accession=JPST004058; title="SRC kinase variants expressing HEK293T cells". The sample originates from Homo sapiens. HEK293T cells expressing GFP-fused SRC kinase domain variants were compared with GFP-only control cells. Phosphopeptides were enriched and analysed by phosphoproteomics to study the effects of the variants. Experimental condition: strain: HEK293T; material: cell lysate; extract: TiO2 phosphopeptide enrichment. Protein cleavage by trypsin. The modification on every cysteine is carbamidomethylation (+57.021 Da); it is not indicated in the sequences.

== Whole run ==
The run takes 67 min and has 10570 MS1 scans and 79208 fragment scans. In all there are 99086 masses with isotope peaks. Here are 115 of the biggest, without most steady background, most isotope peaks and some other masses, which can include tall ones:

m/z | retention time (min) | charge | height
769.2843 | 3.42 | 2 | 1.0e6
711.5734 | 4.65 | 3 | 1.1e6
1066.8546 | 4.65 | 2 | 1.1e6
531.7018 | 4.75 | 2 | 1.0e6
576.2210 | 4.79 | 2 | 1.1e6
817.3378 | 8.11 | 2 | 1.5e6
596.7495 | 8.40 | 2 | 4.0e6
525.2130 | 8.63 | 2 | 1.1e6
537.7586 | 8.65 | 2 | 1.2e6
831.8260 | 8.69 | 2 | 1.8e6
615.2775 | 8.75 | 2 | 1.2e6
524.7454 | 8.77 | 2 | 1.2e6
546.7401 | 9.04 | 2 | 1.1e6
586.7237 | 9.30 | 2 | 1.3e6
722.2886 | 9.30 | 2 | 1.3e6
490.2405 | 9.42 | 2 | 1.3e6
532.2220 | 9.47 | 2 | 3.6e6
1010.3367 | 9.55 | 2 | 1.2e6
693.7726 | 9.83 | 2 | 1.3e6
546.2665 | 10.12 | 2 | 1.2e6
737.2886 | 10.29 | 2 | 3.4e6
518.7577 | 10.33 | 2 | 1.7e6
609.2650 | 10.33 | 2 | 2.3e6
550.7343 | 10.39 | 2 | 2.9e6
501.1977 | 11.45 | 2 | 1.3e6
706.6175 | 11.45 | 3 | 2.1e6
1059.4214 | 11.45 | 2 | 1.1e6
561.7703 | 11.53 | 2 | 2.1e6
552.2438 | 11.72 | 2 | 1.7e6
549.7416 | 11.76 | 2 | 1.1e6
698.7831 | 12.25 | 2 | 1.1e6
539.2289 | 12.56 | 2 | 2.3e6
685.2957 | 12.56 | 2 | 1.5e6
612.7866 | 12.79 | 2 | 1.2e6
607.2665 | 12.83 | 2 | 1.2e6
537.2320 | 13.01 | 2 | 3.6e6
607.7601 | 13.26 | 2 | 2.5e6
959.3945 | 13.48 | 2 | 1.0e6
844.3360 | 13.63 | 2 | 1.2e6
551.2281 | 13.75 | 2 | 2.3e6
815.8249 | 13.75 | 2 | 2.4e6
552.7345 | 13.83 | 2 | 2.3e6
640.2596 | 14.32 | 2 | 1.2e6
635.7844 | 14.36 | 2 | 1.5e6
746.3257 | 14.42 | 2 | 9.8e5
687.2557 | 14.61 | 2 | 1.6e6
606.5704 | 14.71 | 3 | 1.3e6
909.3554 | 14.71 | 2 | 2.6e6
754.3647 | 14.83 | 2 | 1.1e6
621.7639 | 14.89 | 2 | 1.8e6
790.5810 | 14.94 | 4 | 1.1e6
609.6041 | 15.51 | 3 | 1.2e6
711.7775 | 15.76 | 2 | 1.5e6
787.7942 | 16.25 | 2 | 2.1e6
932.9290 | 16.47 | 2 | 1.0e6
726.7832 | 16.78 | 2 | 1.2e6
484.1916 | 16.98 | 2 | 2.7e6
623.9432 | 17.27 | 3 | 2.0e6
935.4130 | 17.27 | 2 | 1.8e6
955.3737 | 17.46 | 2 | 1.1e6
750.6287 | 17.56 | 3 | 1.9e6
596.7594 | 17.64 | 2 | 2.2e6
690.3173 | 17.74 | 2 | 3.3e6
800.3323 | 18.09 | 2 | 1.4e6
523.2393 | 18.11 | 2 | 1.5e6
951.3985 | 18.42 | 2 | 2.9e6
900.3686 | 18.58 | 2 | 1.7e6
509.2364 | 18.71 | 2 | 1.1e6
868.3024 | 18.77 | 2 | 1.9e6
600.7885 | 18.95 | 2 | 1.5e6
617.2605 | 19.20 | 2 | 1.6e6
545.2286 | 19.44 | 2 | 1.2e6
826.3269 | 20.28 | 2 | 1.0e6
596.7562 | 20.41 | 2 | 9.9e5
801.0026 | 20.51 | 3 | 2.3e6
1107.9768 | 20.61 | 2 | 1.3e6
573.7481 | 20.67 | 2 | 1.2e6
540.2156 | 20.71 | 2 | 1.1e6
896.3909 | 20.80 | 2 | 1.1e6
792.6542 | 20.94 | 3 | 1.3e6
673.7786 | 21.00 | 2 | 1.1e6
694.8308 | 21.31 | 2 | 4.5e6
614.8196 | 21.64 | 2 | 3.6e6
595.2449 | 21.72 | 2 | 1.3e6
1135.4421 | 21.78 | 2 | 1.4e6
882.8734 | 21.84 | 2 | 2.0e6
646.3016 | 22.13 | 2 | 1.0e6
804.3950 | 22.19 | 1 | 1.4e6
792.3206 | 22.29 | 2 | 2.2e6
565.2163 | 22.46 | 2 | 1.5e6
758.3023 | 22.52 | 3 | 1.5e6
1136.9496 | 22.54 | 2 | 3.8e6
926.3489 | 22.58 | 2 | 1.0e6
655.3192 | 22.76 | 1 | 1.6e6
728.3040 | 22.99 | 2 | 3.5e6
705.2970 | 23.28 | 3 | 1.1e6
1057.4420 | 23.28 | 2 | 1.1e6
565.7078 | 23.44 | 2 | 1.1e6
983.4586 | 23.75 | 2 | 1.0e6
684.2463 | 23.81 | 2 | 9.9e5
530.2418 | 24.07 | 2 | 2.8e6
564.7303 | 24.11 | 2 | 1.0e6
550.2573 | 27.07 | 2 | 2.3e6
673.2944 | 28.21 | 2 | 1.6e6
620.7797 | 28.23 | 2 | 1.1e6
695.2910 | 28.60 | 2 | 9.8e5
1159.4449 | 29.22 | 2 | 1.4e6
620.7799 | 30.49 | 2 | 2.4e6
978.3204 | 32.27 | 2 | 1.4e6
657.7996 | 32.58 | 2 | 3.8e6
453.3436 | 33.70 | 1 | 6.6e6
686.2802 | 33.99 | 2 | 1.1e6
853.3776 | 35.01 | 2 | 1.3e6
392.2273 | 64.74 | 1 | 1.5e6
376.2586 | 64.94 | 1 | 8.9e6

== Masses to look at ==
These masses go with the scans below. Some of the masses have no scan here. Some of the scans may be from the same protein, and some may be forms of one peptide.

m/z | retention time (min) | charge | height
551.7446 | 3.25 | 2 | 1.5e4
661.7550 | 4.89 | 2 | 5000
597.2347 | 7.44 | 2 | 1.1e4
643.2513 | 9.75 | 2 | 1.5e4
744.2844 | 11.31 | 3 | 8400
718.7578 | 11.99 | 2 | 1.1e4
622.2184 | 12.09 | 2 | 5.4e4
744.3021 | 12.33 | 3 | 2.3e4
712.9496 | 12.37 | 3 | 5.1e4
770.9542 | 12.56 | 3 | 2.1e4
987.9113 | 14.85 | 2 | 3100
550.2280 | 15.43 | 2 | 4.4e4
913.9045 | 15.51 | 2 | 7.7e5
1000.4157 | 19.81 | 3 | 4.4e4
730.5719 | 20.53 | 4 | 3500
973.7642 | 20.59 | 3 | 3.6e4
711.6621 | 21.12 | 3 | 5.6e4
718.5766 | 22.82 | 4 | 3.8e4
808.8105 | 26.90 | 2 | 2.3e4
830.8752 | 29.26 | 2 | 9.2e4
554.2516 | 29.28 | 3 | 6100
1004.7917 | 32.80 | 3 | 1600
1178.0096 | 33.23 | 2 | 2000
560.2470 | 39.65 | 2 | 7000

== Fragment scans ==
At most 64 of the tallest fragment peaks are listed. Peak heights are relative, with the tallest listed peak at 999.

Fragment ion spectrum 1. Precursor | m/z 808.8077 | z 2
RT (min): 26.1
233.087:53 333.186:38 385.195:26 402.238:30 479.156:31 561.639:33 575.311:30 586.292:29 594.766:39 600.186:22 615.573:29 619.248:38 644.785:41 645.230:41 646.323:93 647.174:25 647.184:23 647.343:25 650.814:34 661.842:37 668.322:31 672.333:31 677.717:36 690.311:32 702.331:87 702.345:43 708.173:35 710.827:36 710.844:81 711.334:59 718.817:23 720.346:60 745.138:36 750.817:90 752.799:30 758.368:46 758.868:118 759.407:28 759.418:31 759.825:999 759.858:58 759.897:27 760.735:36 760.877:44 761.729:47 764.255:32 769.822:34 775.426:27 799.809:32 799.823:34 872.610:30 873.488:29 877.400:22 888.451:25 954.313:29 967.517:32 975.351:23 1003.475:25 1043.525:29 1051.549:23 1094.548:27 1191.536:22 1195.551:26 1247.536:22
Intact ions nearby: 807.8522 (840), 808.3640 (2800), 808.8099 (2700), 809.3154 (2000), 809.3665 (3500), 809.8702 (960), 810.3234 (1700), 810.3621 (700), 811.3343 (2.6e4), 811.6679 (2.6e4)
Peak annotations: 333.186 y3 | 575.311 y5 | 745.138 b5 | 759.825 parent-H3PO4++ | 775.426 y7 | 799.809 parent-H2O++ | 1195.551 y11-H3PO4
Likeliest peptide: S[Phospho]RS[Phospho]SS[Phospho]PVTELASR (0.15); alternatively S[Phospho]RSS[Phospho]S[Phospho]PVTELASR (0.15); alternatively S[Phospho]RS[Phospho]S[Phospho]SPVTELASR (0.05); alternatively none of these (0.65)
From: Serine/arginine repetitive matrix protein 2 (SRRM2, Q9UQ35), if the peptide is right

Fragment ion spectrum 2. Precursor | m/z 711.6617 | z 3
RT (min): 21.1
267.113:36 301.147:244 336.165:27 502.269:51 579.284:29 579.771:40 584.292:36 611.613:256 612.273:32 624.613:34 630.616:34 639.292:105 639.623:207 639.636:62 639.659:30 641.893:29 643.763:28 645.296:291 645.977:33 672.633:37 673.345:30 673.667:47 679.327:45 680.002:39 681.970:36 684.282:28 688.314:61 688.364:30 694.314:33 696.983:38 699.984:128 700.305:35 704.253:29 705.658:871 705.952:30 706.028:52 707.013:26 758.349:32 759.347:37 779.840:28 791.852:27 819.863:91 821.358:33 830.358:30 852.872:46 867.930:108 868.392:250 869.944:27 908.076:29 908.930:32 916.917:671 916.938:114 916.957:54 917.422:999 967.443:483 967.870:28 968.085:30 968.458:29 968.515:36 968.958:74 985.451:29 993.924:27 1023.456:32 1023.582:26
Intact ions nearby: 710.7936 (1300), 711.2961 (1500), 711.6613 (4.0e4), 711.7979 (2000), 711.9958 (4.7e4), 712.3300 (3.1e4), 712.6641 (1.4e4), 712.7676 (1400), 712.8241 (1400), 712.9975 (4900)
Peak annotations: 301.147 b3 | 611.613 y17+++ | 645.296 y18+++ | 688.314 b14++ | 705.658 parent-H2O+++ | 758.349 y6 | 819.863 y15++ | 867.930 y17-H3PO4++ | 868.392 y16++ | 916.917 y17++ | 917.422 y17++ M+1 | 967.443 y18++ | 993.924 b19++
Likeliest peptide: AQTPPGPSLSGSKS[Phospho]PCPQEK (0.65); alternatively AQTPPGPSLSGS[Phospho]KSPCPQEK (0.10); alternatively AQTPPGPSLS[Phospho]GSKSPCPQEK (0.05); alternatively none of these (0.20)
From: Serine/arginine repetitive matrix protein 2 (SRRM2, Q9UQ35)

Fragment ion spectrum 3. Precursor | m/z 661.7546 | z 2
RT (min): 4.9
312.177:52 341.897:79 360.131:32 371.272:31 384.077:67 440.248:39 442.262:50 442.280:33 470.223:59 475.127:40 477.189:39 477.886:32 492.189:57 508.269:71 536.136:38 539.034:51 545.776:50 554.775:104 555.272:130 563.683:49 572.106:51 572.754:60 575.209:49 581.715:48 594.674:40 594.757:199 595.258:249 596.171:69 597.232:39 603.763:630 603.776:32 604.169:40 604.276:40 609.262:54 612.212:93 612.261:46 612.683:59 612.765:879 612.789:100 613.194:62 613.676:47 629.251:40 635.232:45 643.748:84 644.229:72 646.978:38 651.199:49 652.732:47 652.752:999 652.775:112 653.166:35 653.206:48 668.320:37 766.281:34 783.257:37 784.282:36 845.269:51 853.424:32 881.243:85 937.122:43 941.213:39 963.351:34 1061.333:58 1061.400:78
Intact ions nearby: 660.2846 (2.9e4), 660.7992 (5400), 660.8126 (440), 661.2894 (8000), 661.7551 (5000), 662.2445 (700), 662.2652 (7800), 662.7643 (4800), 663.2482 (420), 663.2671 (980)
Peak annotations: 384.077 b3 | 442.262 y4 | 470.223 y8++ | 597.232 y10++ | 609.262 y5 | 612.765 parent-H3PO4++ | 652.752 parent-H2O++ | 783.257 b7-H3PO4 | 881.243 b7 | 1061.333 b9-H2O
Likeliest peptide: ES[Phospho]SSSRS[Phospho]PTPK (0.50); alternatively ESS[Phospho]SSRS[Phospho]PTPK (0.25); alternatively none of these (0.25)
From: Serine/arginine repetitive matrix protein 2 (SRRM2, Q9UQ35), if the peptide is right

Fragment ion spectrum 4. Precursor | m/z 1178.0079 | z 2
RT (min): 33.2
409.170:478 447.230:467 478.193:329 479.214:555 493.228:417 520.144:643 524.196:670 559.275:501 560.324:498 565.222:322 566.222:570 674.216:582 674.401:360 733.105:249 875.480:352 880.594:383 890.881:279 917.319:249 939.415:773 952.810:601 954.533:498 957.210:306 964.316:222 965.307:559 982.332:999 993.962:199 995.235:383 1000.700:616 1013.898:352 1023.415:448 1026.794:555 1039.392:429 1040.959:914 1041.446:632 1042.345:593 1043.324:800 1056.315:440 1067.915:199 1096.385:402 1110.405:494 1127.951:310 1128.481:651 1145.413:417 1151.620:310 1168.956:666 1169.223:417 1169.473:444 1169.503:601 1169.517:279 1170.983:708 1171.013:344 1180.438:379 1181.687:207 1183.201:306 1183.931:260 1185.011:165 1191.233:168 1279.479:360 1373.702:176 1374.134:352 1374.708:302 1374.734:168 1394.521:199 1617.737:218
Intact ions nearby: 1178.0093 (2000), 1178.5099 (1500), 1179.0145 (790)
Peak annotations: 447.230 y4 | 478.193 b4 | 560.324 y5 | 565.222 b5 | 939.415 y17++ | 964.316 b8-H2O | 965.307 b8-NH3 | 982.332 b8 | 1169.503 parent-NH3++ | 1180.438 b10 | 1279.479 b11 | 1373.702 y13 | 1394.521 b12
Likeliest peptide: FQSDSSSY[Phospho]PTVDSNSLLGQSR (0.85); alternatively none of these (0.15)
From: Serine/arginine repetitive matrix protein 2 (SRRM2, Q9UQ35)

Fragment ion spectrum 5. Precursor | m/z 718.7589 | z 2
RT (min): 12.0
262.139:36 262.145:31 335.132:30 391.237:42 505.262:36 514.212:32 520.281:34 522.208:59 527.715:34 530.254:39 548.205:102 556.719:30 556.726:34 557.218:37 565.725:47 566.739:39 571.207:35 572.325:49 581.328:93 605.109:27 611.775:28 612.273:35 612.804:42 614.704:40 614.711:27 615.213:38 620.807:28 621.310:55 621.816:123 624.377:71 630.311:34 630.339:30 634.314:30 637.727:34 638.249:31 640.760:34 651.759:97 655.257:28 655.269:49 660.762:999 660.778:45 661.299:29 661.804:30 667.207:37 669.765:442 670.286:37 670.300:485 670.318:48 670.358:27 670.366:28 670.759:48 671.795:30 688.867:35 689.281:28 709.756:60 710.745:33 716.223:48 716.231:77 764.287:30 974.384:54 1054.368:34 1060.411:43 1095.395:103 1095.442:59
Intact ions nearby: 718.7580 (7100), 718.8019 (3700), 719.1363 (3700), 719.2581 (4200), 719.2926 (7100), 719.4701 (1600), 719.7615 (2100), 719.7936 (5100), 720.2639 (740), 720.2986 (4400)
Peak annotations: 262.139 y2 | 505.262 y4 | 522.208 y8-H3PO4++ | 565.725 y9-H3PO4++ | 571.207 y8++ | 614.711 y9++ | 615.213 y9++ M+1 | 634.314 y5 | 669.765 parent-H3PO4++ | 709.756 parent-H2O++ | 974.384 y7
Likeliest peptide: [Gln->pyro-Glu]-QPSS[Phospho]PY[Phospho]EDKDK (0.90); alternatively [Gln->pyro-Glu]-QPS[Phospho]SPY[Phospho]EDKDK (0.05)
From: Serine/arginine repetitive matrix protein 2 (SRRM2, Q9UQ35)

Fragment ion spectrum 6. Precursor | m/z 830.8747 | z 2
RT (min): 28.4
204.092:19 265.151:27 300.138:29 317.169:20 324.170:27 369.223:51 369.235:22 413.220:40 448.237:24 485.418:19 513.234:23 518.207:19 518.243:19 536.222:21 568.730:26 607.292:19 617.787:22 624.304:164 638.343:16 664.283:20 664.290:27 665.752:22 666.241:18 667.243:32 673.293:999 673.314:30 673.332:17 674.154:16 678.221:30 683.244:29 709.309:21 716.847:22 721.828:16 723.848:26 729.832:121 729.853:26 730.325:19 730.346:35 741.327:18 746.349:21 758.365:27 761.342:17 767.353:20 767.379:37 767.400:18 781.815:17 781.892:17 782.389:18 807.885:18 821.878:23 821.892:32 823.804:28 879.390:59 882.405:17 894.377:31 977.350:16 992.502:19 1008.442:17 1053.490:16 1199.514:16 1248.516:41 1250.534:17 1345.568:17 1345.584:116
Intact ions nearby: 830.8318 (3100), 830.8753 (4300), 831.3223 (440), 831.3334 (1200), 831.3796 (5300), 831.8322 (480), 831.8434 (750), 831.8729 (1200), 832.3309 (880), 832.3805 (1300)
Peak annotations: 369.223 y3 | 413.220 b4 | 518.207 y4-H2O | 536.222 y4 | 624.304 y12-H3PO4++ | 638.343 b6 | 664.290 y12-H2O++ | 673.293 y12++ | 729.832 y13++ | 761.342 y7-H2O | 767.379 b7 | 781.892 parent-H3PO4++ | 782.389 parent-H3PO4++ M+1 | 821.878 parent-H2O++ | 882.405 b8 | 894.377 y8 | 1053.490 y10-H3PO4 | 1248.516 y11 | 1345.584 y12
Likeliest peptide: MALPPQEDATAS[Phospho]PPR (0.98)
From: Serine/arginine repetitive matrix protein 2 (SRRM2, Q9UQ35)

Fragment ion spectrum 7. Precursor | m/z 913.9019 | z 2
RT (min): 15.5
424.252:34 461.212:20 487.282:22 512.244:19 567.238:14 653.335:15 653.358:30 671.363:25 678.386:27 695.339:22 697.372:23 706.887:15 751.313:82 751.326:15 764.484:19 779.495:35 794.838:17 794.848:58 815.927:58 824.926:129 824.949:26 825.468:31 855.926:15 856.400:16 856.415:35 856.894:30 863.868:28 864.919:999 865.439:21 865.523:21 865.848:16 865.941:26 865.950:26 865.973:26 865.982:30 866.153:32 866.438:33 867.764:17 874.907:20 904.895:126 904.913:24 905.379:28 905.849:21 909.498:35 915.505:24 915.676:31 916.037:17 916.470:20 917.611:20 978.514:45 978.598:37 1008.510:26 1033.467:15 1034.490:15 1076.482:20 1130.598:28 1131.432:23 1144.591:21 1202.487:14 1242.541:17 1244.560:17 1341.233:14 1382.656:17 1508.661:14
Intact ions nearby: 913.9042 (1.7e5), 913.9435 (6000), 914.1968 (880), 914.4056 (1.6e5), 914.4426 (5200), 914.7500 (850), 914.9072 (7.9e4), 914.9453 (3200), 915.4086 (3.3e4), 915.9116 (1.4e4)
Peak annotations: 512.244 b5 | 653.335 y7-H3PO4 | 695.339 y14-H3PO4++ | 751.313 y7 | 794.848 y15++ | 864.919 parent-H3PO4++ | 904.895 parent-H2O++ | 905.379 parent-NH3++ | 909.498 b9 | 978.514 b10-H3PO4 | 1033.467 y10-H3PO4 | 1076.482 b10 | 1131.432 y10 | 1202.487 y11 | 1242.541 b12-H3PO4
Likeliest peptide: THTTALAGRS[Phospho]PS[Phospho]PASGR (0.60); alternatively THTTALAGRS[Phospho]PSPAS[Phospho]GR (0.40)
From: Serine/arginine repetitive matrix protein 2 (SRRM2, Q9UQ35)

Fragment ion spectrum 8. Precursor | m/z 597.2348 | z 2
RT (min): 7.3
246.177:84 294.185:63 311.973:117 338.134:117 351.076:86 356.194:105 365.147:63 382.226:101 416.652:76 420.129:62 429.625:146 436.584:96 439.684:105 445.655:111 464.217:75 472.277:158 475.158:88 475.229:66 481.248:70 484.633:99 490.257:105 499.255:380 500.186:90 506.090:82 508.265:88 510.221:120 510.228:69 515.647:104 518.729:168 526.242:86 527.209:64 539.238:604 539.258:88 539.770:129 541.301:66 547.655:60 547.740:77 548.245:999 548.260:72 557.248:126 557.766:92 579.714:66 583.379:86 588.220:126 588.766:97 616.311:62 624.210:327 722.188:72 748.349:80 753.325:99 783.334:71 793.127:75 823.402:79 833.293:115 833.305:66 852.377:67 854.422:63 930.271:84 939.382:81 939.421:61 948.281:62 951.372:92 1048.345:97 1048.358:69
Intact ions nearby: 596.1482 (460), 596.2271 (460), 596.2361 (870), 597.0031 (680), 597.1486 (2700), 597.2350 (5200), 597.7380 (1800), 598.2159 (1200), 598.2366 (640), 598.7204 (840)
Peak annotations: 246.177 y2 | 472.277 y4 | 541.301 y5-H3PO4 | 548.245 parent-H3PO4++ | 588.220 parent-H2O++ | 624.210 b6-H3PO4 | 722.188 b6 | 783.334 y7 | 930.271 b8-H2O | 948.281 b8
Likeliest peptide: S[Phospho]RSGSS[Phospho]PEVK (0.35); alternatively SRS[Phospho]GSS[Phospho]PEVK (0.25); alternatively SRSGS[Phospho]S[Phospho]PEVK (0.15); alternatively S[Phospho]RS[Phospho]GSSPEVK (0.05); alternatively none of these (0.20)
From: Serine/arginine repetitive matrix protein 2 (SRRM2, Q9UQ35), if the peptide is right

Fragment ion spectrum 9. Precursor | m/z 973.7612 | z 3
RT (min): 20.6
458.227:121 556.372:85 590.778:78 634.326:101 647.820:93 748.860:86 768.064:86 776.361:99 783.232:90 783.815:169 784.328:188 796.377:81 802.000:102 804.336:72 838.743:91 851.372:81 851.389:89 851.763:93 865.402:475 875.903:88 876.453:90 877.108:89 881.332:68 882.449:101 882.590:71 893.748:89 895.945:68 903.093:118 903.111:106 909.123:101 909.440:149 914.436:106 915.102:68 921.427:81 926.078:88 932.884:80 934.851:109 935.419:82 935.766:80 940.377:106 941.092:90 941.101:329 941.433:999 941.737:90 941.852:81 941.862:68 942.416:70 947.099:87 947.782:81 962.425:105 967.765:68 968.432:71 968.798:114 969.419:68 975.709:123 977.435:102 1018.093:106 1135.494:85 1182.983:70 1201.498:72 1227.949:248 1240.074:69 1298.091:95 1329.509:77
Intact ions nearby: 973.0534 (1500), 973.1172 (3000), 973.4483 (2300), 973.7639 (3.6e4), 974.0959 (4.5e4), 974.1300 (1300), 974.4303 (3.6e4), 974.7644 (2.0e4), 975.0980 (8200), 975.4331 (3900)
Peak annotations: 590.778 y9++ | 634.326 y11-H3PO4++ | 804.336 b7 | 865.402 y22+++ | 941.101 parent-H3PO4+++ | 941.433 parent-H3PO4+++ M+1 | 967.765 parent-H2O+++ | 977.435 y16-H2O++ | 1240.074 y21-H2O++ | 1329.509 b12
Likeliest peptide: SGT[Phospho]PPRQGSITS[Phospho]PQANEQSVT[Phospho]PQRR (0.10); alternatively S[Phospho]GTPPRQGSITS[Phospho]PQANEQSVT[Phospho]PQRR (0.05); alternatively SGT[Phospho]PPRQGSITS[Phospho]PQANEQS[Phospho]VTPQRR (0.05); alternatively S[Phospho]GTPPRQGSITS[Phospho]PQANEQS[Phospho]VTPQRR (0.05); alternatively none of these (0.75)
From: Serine/arginine repetitive matrix protein 2 (SRRM2, Q9UQ35), if the peptide is right

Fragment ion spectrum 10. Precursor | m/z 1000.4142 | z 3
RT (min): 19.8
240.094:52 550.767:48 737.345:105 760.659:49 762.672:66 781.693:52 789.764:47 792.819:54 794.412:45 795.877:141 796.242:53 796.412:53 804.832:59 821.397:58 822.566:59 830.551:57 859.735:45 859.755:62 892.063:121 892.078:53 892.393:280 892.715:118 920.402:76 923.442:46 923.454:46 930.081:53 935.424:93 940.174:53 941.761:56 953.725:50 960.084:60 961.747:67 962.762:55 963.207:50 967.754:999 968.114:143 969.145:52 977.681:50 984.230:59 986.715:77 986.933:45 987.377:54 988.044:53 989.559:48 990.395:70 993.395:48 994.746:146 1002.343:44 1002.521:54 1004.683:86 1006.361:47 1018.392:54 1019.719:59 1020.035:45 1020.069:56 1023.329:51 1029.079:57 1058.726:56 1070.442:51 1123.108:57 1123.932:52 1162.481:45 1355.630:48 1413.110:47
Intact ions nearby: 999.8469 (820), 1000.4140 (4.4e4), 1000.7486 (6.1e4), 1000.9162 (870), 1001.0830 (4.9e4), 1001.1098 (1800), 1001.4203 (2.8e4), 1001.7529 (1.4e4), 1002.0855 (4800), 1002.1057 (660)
Peak annotations: 737.345 y5 | 795.877 y13++ | 923.442 y7 | 967.754 parent-H3PO4+++ | 994.746 parent-NH3+++ | 1162.481 y19++
Likeliest peptide: S[Phospho]GTPPRQGS[Phospho]ITS[Phospho]PQANEQSVT[Phospho]PQRR (0.15); alternatively SGT[Phospho]PPRQGS[Phospho]ITS[Phospho]PQANEQSVT[Phospho]PQRR (0.10); alternatively S[Phospho]GT[Phospho]PPRQGSITS[Phospho]PQANEQSVT[Phospho]PQRR (0.05); alternatively none of these (0.70)
From: Serine/arginine repetitive matrix protein 2 (SRRM2, Q9UQ35), if the peptide is right

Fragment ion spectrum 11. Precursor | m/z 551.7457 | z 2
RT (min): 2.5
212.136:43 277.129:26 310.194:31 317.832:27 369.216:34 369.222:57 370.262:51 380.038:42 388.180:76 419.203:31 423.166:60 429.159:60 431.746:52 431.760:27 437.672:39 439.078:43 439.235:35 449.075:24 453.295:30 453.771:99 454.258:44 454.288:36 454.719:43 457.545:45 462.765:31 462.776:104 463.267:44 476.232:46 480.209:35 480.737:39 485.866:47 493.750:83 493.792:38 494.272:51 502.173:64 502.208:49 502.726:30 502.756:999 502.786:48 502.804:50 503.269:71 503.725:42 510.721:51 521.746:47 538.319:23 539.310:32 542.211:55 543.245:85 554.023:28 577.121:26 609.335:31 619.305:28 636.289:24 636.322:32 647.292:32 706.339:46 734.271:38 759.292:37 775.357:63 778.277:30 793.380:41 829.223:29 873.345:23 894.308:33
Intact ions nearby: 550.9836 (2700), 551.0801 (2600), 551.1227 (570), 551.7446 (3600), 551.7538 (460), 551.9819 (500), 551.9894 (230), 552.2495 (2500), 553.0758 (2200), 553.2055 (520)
Peak annotations: 212.136 b2-H2O | 277.129 b4++ | 369.222 y3 | 388.180 y6-H3PO4++ | 502.756 parent-H3PO4++ | 636.289 b5-H3PO4 | 706.339 y5 | 734.271 b5 | 775.357 y6-H3PO4 | 873.345 y6
Likeliest peptide: TKS[Phospho]RT[Phospho]PPR (0.85); alternatively T[Phospho]KSRT[Phospho]PPR (0.05)
From: Serine/arginine repetitive matrix protein 2 (SRRM2, Q9UQ35)

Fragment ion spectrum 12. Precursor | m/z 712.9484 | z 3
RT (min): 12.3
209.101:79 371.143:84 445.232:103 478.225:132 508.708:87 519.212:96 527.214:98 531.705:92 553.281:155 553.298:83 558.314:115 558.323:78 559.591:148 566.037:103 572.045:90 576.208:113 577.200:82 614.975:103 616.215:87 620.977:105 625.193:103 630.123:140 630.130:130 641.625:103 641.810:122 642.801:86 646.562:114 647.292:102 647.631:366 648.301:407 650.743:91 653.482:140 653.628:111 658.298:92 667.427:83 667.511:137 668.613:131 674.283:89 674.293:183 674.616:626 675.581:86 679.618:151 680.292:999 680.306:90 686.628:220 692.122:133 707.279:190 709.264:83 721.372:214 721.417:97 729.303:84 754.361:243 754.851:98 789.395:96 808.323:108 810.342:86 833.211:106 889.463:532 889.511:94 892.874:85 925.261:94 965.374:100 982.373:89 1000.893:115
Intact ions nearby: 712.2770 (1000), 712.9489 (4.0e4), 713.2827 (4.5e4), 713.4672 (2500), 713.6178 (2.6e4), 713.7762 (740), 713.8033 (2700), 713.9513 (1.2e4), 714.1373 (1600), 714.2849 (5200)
Peak annotations: 209.101 b2 | 445.232 y9++ | 553.281 y5 | 630.130 b5 | 680.292 parent-H3PO4+++ | 707.279 parent-NH3+++ | 721.372 y7 | 754.361 y14++ | 889.463 y9 | 925.261 b8-H3PO4
Likeliest peptide: HAS[Phospho]SS[Phospho]PES[Phospho]PKPAPAPGSHR (0.35); alternatively HASS[Phospho]S[Phospho]PES[Phospho]PKPAPAPGSHR (0.15); alternatively HAS[Phospho]S[Phospho]SPES[Phospho]PKPAPAPGSHR (0.10); alternatively none of these (0.40)
From: Serine/arginine repetitive matrix protein 2 (SRRM2, Q9UQ35), if the peptide is right

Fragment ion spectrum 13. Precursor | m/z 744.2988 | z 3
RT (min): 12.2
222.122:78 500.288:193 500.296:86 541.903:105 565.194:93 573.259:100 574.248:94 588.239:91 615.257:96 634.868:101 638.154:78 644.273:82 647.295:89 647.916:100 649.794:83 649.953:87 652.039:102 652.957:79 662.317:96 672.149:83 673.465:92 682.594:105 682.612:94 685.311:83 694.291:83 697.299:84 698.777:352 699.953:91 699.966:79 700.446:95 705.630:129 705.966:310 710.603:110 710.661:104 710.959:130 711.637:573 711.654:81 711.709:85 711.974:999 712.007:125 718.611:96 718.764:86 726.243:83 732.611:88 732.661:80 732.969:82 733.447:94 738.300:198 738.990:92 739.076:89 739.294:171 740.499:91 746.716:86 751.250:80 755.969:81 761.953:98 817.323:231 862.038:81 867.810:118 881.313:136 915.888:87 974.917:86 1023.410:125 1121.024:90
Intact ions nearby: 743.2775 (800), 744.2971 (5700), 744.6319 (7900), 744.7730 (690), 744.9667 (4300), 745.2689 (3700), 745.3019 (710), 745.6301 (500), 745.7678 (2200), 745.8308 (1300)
Peak annotations: 500.288 y4 | 711.637 parent-H3PO4+++ | 711.974 parent-H3PO4+++ M+1 | 738.300 parent-H2O+++ | 739.294 b13++ | 817.323 b15-H3PO4++ | 881.313 b8 | 1023.410 y17++
Likeliest peptide: GQSQTS[Phospho]PDHRSDTSS[Phospho]PEVR (0.15); alternatively GQSQTSPDHRSDTS[Phospho]S[Phospho]PEVR (0.05); alternatively GQSQTS[Phospho]PDHRSDTS[Phospho]SPEVR (0.05); alternatively GQSQTSPDHRS[Phospho]DTSS[Phospho]PEVR (0.05); alternatively none of these (0.70)
From: Serine/arginine repetitive matrix protein 2 (SRRM2, Q9UQ35), if the peptide is right

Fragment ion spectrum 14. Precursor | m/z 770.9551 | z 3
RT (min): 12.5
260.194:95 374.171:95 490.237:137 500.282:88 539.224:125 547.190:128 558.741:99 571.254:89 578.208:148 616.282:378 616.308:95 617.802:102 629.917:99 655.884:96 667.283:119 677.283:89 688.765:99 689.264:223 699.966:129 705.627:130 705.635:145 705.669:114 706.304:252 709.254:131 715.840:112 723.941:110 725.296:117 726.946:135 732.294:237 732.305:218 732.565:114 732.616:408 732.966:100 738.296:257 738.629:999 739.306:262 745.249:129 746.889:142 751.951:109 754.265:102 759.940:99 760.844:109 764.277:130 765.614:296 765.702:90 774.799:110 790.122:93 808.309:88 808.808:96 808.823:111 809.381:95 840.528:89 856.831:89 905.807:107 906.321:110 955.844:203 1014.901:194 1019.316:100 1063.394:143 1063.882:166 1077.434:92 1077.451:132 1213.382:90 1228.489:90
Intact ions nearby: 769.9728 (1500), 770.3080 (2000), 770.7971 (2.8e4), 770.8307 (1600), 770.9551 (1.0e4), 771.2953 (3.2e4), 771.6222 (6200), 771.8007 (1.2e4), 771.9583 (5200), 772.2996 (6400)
Peak annotations: 500.282 y4 | 571.254 b6-H3PO4 | 667.283 y5 | 688.765 b12++ | 738.296 parent-H3PO4+++ | 751.951 y18+++ | 764.277 y12-H2O++ | 955.844 y15++ | 1063.394 y17++
Likeliest peptide: GQSQTS[Phospho]PDHRSDTS[Phospho]S[Phospho]PEVR (0.30); alternatively GQSQTSPDHRS[Phospho]DTS[Phospho]S[Phospho]PEVR (0.25); alternatively GQSQTS[Phospho]PDHRSDT[Phospho]SS[Phospho]PEVR (0.10); alternatively GQSQTSPDHRS[Phospho]DT[Phospho]SS[Phospho]PEVR (0.05); alternatively none of these (0.30)
From: Serine/arginine repetitive matrix protein 2 (SRRM2, Q9UQ35), if the peptide is right

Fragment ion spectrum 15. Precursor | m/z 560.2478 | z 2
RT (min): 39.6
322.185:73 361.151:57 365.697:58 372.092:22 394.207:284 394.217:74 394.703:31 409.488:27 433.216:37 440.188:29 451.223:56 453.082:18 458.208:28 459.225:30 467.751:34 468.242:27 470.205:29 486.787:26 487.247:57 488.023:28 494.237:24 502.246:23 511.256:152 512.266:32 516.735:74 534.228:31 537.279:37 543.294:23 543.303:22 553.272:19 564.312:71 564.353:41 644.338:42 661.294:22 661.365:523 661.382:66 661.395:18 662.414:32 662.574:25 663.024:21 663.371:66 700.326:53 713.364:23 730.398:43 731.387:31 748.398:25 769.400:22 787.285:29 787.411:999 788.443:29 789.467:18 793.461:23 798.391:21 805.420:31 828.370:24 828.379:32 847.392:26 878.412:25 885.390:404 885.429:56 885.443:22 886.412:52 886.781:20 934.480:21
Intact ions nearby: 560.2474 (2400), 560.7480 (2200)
Peak annotations: 322.185 y2 | 361.151 b4-H3PO4 | 365.697 y6-H3PO4++ | 372.092 int(FGS[Phospho]) | 394.207 y7-H3PO4++ | 433.216 y3-H2O | 451.223 y3 | 458.208 b5-H3PO4 | 467.751 y8-H3PO4++ | 511.256 parent-H3PO4++ | 516.735 y8++ | 564.312 y4 | 644.338 y5-NH3 | 661.365 y5 | 700.326 b7-H3PO4 | 730.398 y6-H3PO4 | 787.411 y7-H3PO4 | 828.370 y6 | 847.392 b8-H3PO4 | 885.390 y7 | 934.480 y8-H3PO4
Likeliest peptide: SFGS[Phospho]PLEFR (0.99)
From: Serine/arginine repetitive matrix protein 2 (SRRM2, Q9UQ35)

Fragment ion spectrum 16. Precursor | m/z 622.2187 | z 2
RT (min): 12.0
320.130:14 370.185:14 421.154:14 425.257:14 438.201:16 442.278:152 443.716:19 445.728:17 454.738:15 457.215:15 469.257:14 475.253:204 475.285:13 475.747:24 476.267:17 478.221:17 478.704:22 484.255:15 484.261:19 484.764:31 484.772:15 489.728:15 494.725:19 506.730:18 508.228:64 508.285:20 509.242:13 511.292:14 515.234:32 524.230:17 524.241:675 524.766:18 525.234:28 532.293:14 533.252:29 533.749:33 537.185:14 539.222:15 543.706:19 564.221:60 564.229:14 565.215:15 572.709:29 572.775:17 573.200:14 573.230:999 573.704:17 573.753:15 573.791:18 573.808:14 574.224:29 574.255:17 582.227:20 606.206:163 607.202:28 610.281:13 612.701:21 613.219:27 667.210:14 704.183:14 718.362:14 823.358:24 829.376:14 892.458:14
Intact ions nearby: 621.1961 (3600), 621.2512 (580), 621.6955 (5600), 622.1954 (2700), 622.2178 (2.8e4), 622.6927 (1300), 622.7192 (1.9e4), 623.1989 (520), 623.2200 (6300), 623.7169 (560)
Peak annotations: 370.185 b4-H3PO4 | 425.257 y4-NH3 | 442.278 y4 | 489.728 y9-H3PO4++ | 511.292 y5-H3PO4 | 537.185 b5-H3PO4 | 573.230 parent-H3PO4++ | 613.219 parent-H2O++ | 704.183 b6-H3PO4
Likeliest peptide: S[Phospho]RSGS[Phospho]S[Phospho]PGLR (0.75); alternatively S[Phospho]RS[Phospho]GSS[Phospho]PGLR (0.10); alternatively SRS[Phospho]GS[Phospho]S[Phospho]PGLR (0.05)
From: Serine/arginine repetitive matrix protein 2 (SRRM2, Q9UQ35)

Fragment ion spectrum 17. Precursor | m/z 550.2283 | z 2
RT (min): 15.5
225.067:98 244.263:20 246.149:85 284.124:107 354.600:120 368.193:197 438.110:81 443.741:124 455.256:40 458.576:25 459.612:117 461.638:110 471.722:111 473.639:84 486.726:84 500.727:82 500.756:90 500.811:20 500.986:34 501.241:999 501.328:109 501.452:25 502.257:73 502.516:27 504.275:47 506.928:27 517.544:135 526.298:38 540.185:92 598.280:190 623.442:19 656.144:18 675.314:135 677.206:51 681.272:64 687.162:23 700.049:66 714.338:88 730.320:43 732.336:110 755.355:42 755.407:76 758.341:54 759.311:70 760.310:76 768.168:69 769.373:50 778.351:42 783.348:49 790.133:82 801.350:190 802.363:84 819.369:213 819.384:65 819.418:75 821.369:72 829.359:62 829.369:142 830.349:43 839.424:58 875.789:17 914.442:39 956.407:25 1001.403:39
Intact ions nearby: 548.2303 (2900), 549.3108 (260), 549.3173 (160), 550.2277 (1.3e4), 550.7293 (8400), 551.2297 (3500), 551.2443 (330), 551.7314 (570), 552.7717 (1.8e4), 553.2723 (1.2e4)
Peak annotations: 501.241 y4 | 598.280 b7-H3PO4 | 675.314 y6 | 714.338 y7-H2O | 732.336 y7 | 801.350 y8-H2O | 819.369 y8 | 914.442 y9-H2O
Likeliest peptide: S[Phospho]LSGSSPCPK (0.98)
From: Serine/arginine repetitive matrix protein 2 (SRRM2, Q9UQ35)

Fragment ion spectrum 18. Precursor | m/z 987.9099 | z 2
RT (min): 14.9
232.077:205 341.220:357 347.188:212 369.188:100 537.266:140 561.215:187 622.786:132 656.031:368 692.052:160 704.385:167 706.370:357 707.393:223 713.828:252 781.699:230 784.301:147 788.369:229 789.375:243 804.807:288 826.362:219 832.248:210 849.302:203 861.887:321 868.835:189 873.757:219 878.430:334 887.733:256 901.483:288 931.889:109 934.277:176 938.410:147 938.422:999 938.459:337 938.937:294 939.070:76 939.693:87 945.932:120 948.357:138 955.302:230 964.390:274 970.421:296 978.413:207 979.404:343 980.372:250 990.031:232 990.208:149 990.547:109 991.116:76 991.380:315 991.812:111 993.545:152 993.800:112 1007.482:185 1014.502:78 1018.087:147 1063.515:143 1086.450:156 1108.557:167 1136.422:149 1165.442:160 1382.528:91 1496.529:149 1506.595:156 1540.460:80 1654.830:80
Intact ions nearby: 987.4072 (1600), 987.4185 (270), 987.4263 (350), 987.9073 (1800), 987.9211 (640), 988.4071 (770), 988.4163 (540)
Peak annotations: 341.220 y3 | 704.385 y6 | 878.430 y8 | 938.422 parent-H3PO4++ | 978.413 parent-H2O++ | 1007.482 y9 | 1496.529 b15 | 1506.595 y14
Likeliest peptide: GPSPEGSS[Phospho]STESSPEHPPK as its M+1 isotope (0.10); alternatively GPS[Phospho]PEGSSSTESSPEHPPK as its M+1 isotope (0.10); alternatively GPSPEGSSS[Phospho]TESSPEHPPK as its M+1 isotope (0.10); alternatively GPSPEGS[Phospho]SSTESSPEHPPK as its M+1 isotope (0.10); alternatively none of these (0.60)
From: Serine/arginine repetitive matrix protein 2 (SRRM2, Q9UQ35), if the peptide is right

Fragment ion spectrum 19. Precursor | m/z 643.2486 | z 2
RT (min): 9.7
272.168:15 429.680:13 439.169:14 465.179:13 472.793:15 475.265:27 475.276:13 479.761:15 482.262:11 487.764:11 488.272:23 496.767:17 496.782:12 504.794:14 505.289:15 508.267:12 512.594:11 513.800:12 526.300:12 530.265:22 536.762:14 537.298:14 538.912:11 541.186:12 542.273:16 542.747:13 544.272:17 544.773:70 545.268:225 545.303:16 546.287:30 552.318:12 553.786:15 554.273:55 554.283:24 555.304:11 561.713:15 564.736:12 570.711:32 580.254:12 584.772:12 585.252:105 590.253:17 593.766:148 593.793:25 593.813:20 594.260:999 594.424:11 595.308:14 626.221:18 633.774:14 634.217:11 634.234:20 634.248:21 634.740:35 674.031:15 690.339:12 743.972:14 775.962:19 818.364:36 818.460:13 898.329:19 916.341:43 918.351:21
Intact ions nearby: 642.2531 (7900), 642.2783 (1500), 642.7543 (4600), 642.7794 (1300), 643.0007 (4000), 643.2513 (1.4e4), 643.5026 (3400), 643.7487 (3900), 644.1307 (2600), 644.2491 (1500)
Peak annotations: none made
Likeliest peptide: not identified

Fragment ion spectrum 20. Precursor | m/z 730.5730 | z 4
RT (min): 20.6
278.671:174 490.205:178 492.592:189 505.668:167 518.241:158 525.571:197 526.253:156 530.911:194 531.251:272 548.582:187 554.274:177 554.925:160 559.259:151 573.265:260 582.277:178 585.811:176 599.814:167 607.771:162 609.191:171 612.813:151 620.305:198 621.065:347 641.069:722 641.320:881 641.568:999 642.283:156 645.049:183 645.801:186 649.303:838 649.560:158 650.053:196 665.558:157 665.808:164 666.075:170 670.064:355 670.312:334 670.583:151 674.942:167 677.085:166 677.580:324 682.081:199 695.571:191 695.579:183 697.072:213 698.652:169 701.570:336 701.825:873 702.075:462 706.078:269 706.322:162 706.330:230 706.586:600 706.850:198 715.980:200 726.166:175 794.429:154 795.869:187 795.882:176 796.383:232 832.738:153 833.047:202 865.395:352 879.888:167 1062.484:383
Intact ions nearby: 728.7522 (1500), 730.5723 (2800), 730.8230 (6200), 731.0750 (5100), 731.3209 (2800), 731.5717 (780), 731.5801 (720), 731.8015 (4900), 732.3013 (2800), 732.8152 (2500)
Peak annotations: none made
Likeliest peptide: no confident match

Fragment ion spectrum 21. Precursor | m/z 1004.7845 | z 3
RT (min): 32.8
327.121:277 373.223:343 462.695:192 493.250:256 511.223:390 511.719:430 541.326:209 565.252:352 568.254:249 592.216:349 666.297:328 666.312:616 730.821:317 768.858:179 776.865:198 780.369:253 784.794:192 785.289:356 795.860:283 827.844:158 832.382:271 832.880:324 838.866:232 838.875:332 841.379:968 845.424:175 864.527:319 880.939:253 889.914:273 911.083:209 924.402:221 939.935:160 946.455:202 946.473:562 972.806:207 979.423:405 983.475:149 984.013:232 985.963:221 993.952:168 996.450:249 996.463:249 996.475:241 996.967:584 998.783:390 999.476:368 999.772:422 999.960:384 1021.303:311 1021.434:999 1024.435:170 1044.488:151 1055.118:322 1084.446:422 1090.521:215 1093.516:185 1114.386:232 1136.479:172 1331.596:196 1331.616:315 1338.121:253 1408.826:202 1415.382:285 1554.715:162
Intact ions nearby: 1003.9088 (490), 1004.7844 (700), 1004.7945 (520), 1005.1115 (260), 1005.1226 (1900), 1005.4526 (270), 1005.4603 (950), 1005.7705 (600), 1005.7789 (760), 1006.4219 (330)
Peak annotations: 373.223 y3 | 462.695 y8++ | 511.223 y9++ | 666.297 y12++ | 730.821 y13++ | 776.865 b15++ | 832.382 b16-H2O++ | 832.880 b16-NH3++ | 841.379 b16++ | 845.424 b9 | 889.914 b17++ | 946.473 b10 | 996.463 b19++ | 996.967 b19++ M+1 | 998.783 parent-H2O+++ | 1021.434 y9 | 1093.516 b21++ | 1331.596 y12
Likeliest peptide: HGGSPQPLATT[Phospho]PLSQEPVNPPSEAS[Phospho]PTR (0.70); alternatively HGGSPQPLATT[Phospho]PLSQEPVNPPS[Phospho]EASPTR (0.10); alternatively none of these (0.20)
From: Serine/arginine repetitive matrix protein 2 (SRRM2, Q9UQ35), if the peptide is right

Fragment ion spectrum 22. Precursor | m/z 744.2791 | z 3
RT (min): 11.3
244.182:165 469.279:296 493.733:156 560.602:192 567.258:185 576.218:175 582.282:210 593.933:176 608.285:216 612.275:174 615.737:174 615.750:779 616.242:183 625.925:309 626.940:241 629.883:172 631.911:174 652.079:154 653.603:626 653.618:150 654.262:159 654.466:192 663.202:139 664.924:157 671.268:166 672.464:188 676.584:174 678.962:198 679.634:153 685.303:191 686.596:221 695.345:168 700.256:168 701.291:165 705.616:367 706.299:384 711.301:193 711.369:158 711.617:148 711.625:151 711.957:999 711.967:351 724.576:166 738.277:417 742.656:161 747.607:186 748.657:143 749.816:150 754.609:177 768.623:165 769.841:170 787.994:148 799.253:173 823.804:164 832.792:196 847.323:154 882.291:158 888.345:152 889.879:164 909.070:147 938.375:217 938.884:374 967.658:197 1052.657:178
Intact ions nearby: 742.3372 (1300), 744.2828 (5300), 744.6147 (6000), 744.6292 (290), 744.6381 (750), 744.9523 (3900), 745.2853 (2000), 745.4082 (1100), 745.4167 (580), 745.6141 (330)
Peak annotations: none made
Likeliest peptide: no reliable match

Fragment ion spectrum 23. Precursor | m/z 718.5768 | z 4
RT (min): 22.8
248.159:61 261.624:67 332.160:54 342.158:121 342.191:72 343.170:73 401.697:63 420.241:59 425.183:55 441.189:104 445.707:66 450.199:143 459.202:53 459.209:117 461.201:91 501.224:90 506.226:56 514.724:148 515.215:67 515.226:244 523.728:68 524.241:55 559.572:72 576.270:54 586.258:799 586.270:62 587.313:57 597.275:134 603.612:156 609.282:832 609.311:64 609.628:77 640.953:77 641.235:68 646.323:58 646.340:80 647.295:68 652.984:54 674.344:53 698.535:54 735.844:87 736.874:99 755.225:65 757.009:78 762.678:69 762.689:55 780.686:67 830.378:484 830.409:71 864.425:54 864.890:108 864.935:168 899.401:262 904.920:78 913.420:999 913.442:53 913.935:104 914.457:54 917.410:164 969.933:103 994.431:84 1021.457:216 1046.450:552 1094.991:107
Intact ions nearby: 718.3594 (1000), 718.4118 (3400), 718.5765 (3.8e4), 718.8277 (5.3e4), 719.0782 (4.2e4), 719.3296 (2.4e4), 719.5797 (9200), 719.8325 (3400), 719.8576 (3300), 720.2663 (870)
Peak annotations: 248.159 y2 | 332.160 int(PFS) | 342.158 b7++ | 343.170 b3 | 401.697 y8-H3PO4++ | 420.241 y4 | 450.199 b9-H2O++ | 459.209 b9++ | 461.201 int(PFSE) | 514.724 b10-H2O++ | 515.215 b10-NH3++ | 515.226 b5 | 523.728 b10++ | 524.241 y14+++ | 586.258 b6 | 609.282 y17+++ | 646.340 y6 | 736.874 y14-H3PO4++ | 762.678 y21+++ | 830.378 b8 | 864.425 y17-H3PO4++ | 864.890 y16++ | 899.401 b9-H2O | 913.420 y17++ | 917.410 b9 | 1021.457 y19++ | 1046.450 b10 | 1094.991 y20++
Likeliest peptide: RGEGDAPFSEPGTTSTQRPSS[Phospho]PETATK (0.55); alternatively RGEGDAPFSEPGTTSTQRPS[Phospho]SPETATK (0.15); alternatively RGEGDAPFSEPGTTS[Phospho]TQRPSSPETATK (0.15); alternatively RGEGDAPFSEPGTT[Phospho]STQRPSSPETATK (0.05)
From: Serine/arginine repetitive matrix protein 2 (SRRM2, Q9UQ35)

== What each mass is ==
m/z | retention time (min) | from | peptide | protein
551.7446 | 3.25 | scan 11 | TKS[Phospho]RT[Phospho]PPR (site uncertain) | SRRM2
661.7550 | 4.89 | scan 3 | ES[Phospho]SSSRS[Phospho]PTPK (only a guess) | SRRM2, if the peptide is right
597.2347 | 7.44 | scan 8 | S[Phospho]RSGSS[Phospho]PEVK (only a guess) | SRRM2, if the peptide is right
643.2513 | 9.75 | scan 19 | unassigned | -
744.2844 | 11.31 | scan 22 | unassigned | -
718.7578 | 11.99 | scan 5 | [Gln->pyro-Glu]-QPSS[Phospho]PY[Phospho]EDKDK (site uncertain) | SRRM2
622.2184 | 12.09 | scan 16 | S[Phospho]RSGS[Phospho]S[Phospho]PGLR (site uncertain) | SRRM2
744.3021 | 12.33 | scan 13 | GQSQTS[Phospho]PDHRSDTSS[Phospho]PEVR (only a guess) | SRRM2, if the peptide is right
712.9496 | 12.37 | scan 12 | HAS[Phospho]SS[Phospho]PES[Phospho]PKPAPAPGSHR (only a guess) | SRRM2, if the peptide is right
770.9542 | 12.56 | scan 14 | GQSQTS[Phospho]PDHRSDTS[Phospho]S[Phospho]PEVR (only a guess) | SRRM2, if the peptide is right
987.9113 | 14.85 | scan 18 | GPSPEGSS[Phospho]STESSPEHPPK as its M+1 isotope (only a guess) | SRRM2, if the peptide is right
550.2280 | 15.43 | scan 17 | S[Phospho]LSGSSPCPK | SRRM2
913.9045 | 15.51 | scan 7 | THTTALAGRS[Phospho]PS[Phospho]PASGR (site uncertain) | SRRM2
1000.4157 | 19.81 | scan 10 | S[Phospho]GTPPRQGS[Phospho]ITS[Phospho]PQANEQSVT[Phospho]PQRR (only a guess) | SRRM2, if the peptide is right
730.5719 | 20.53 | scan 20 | unassigned | -
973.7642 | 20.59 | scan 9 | SGT[Phospho]PPRQGSITS[Phospho]PQANEQSVT[Phospho]PQRR (only a guess) | SRRM2, if the peptide is right
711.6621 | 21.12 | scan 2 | AQTPPGPSLSGSKS[Phospho]PCPQEK (site uncertain) | SRRM2
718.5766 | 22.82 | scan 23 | RGEGDAPFSEPGTTSTQRPSS[Phospho]PETATK (site uncertain) | SRRM2
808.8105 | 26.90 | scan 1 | S[Phospho]RS[Phospho]SS[Phospho]PVTELASR (only a guess) | SRRM2, if the peptide is right
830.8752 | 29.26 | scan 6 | MALPPQEDATAS[Phospho]PPR | SRRM2
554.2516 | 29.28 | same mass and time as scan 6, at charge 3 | MALPPQEDATAS[Phospho]PPR | SRRM2
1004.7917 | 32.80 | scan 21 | HGGSPQPLATT[Phospho]PLSQEPVNPPSEAS[Phospho]PTR (uncertain) | SRRM2, if the peptide is right
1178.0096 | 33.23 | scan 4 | FQSDSSSY[Phospho]PTVDSNSLLGQSR | SRRM2
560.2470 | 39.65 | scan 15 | SFGS[Phospho]PLEFR | SRRM2

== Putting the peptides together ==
- Scans 2, 4, 5, 6, 7, 11, 15, 16, 17 and 23: 10 peptides of Serine/arginine repetitive matrix protein 2 (SRRM2, Q9UQ35). These scans cover residues 286-340, 778-787, 1001-1020, 1138-1158, 1168-1182, 1326-1334, 1439-1448 and 1680-1687 of its 2752 residues. Scans 1, 3, 8, 9, 10, 12, 13, 14, 18 and 21 may belong here too.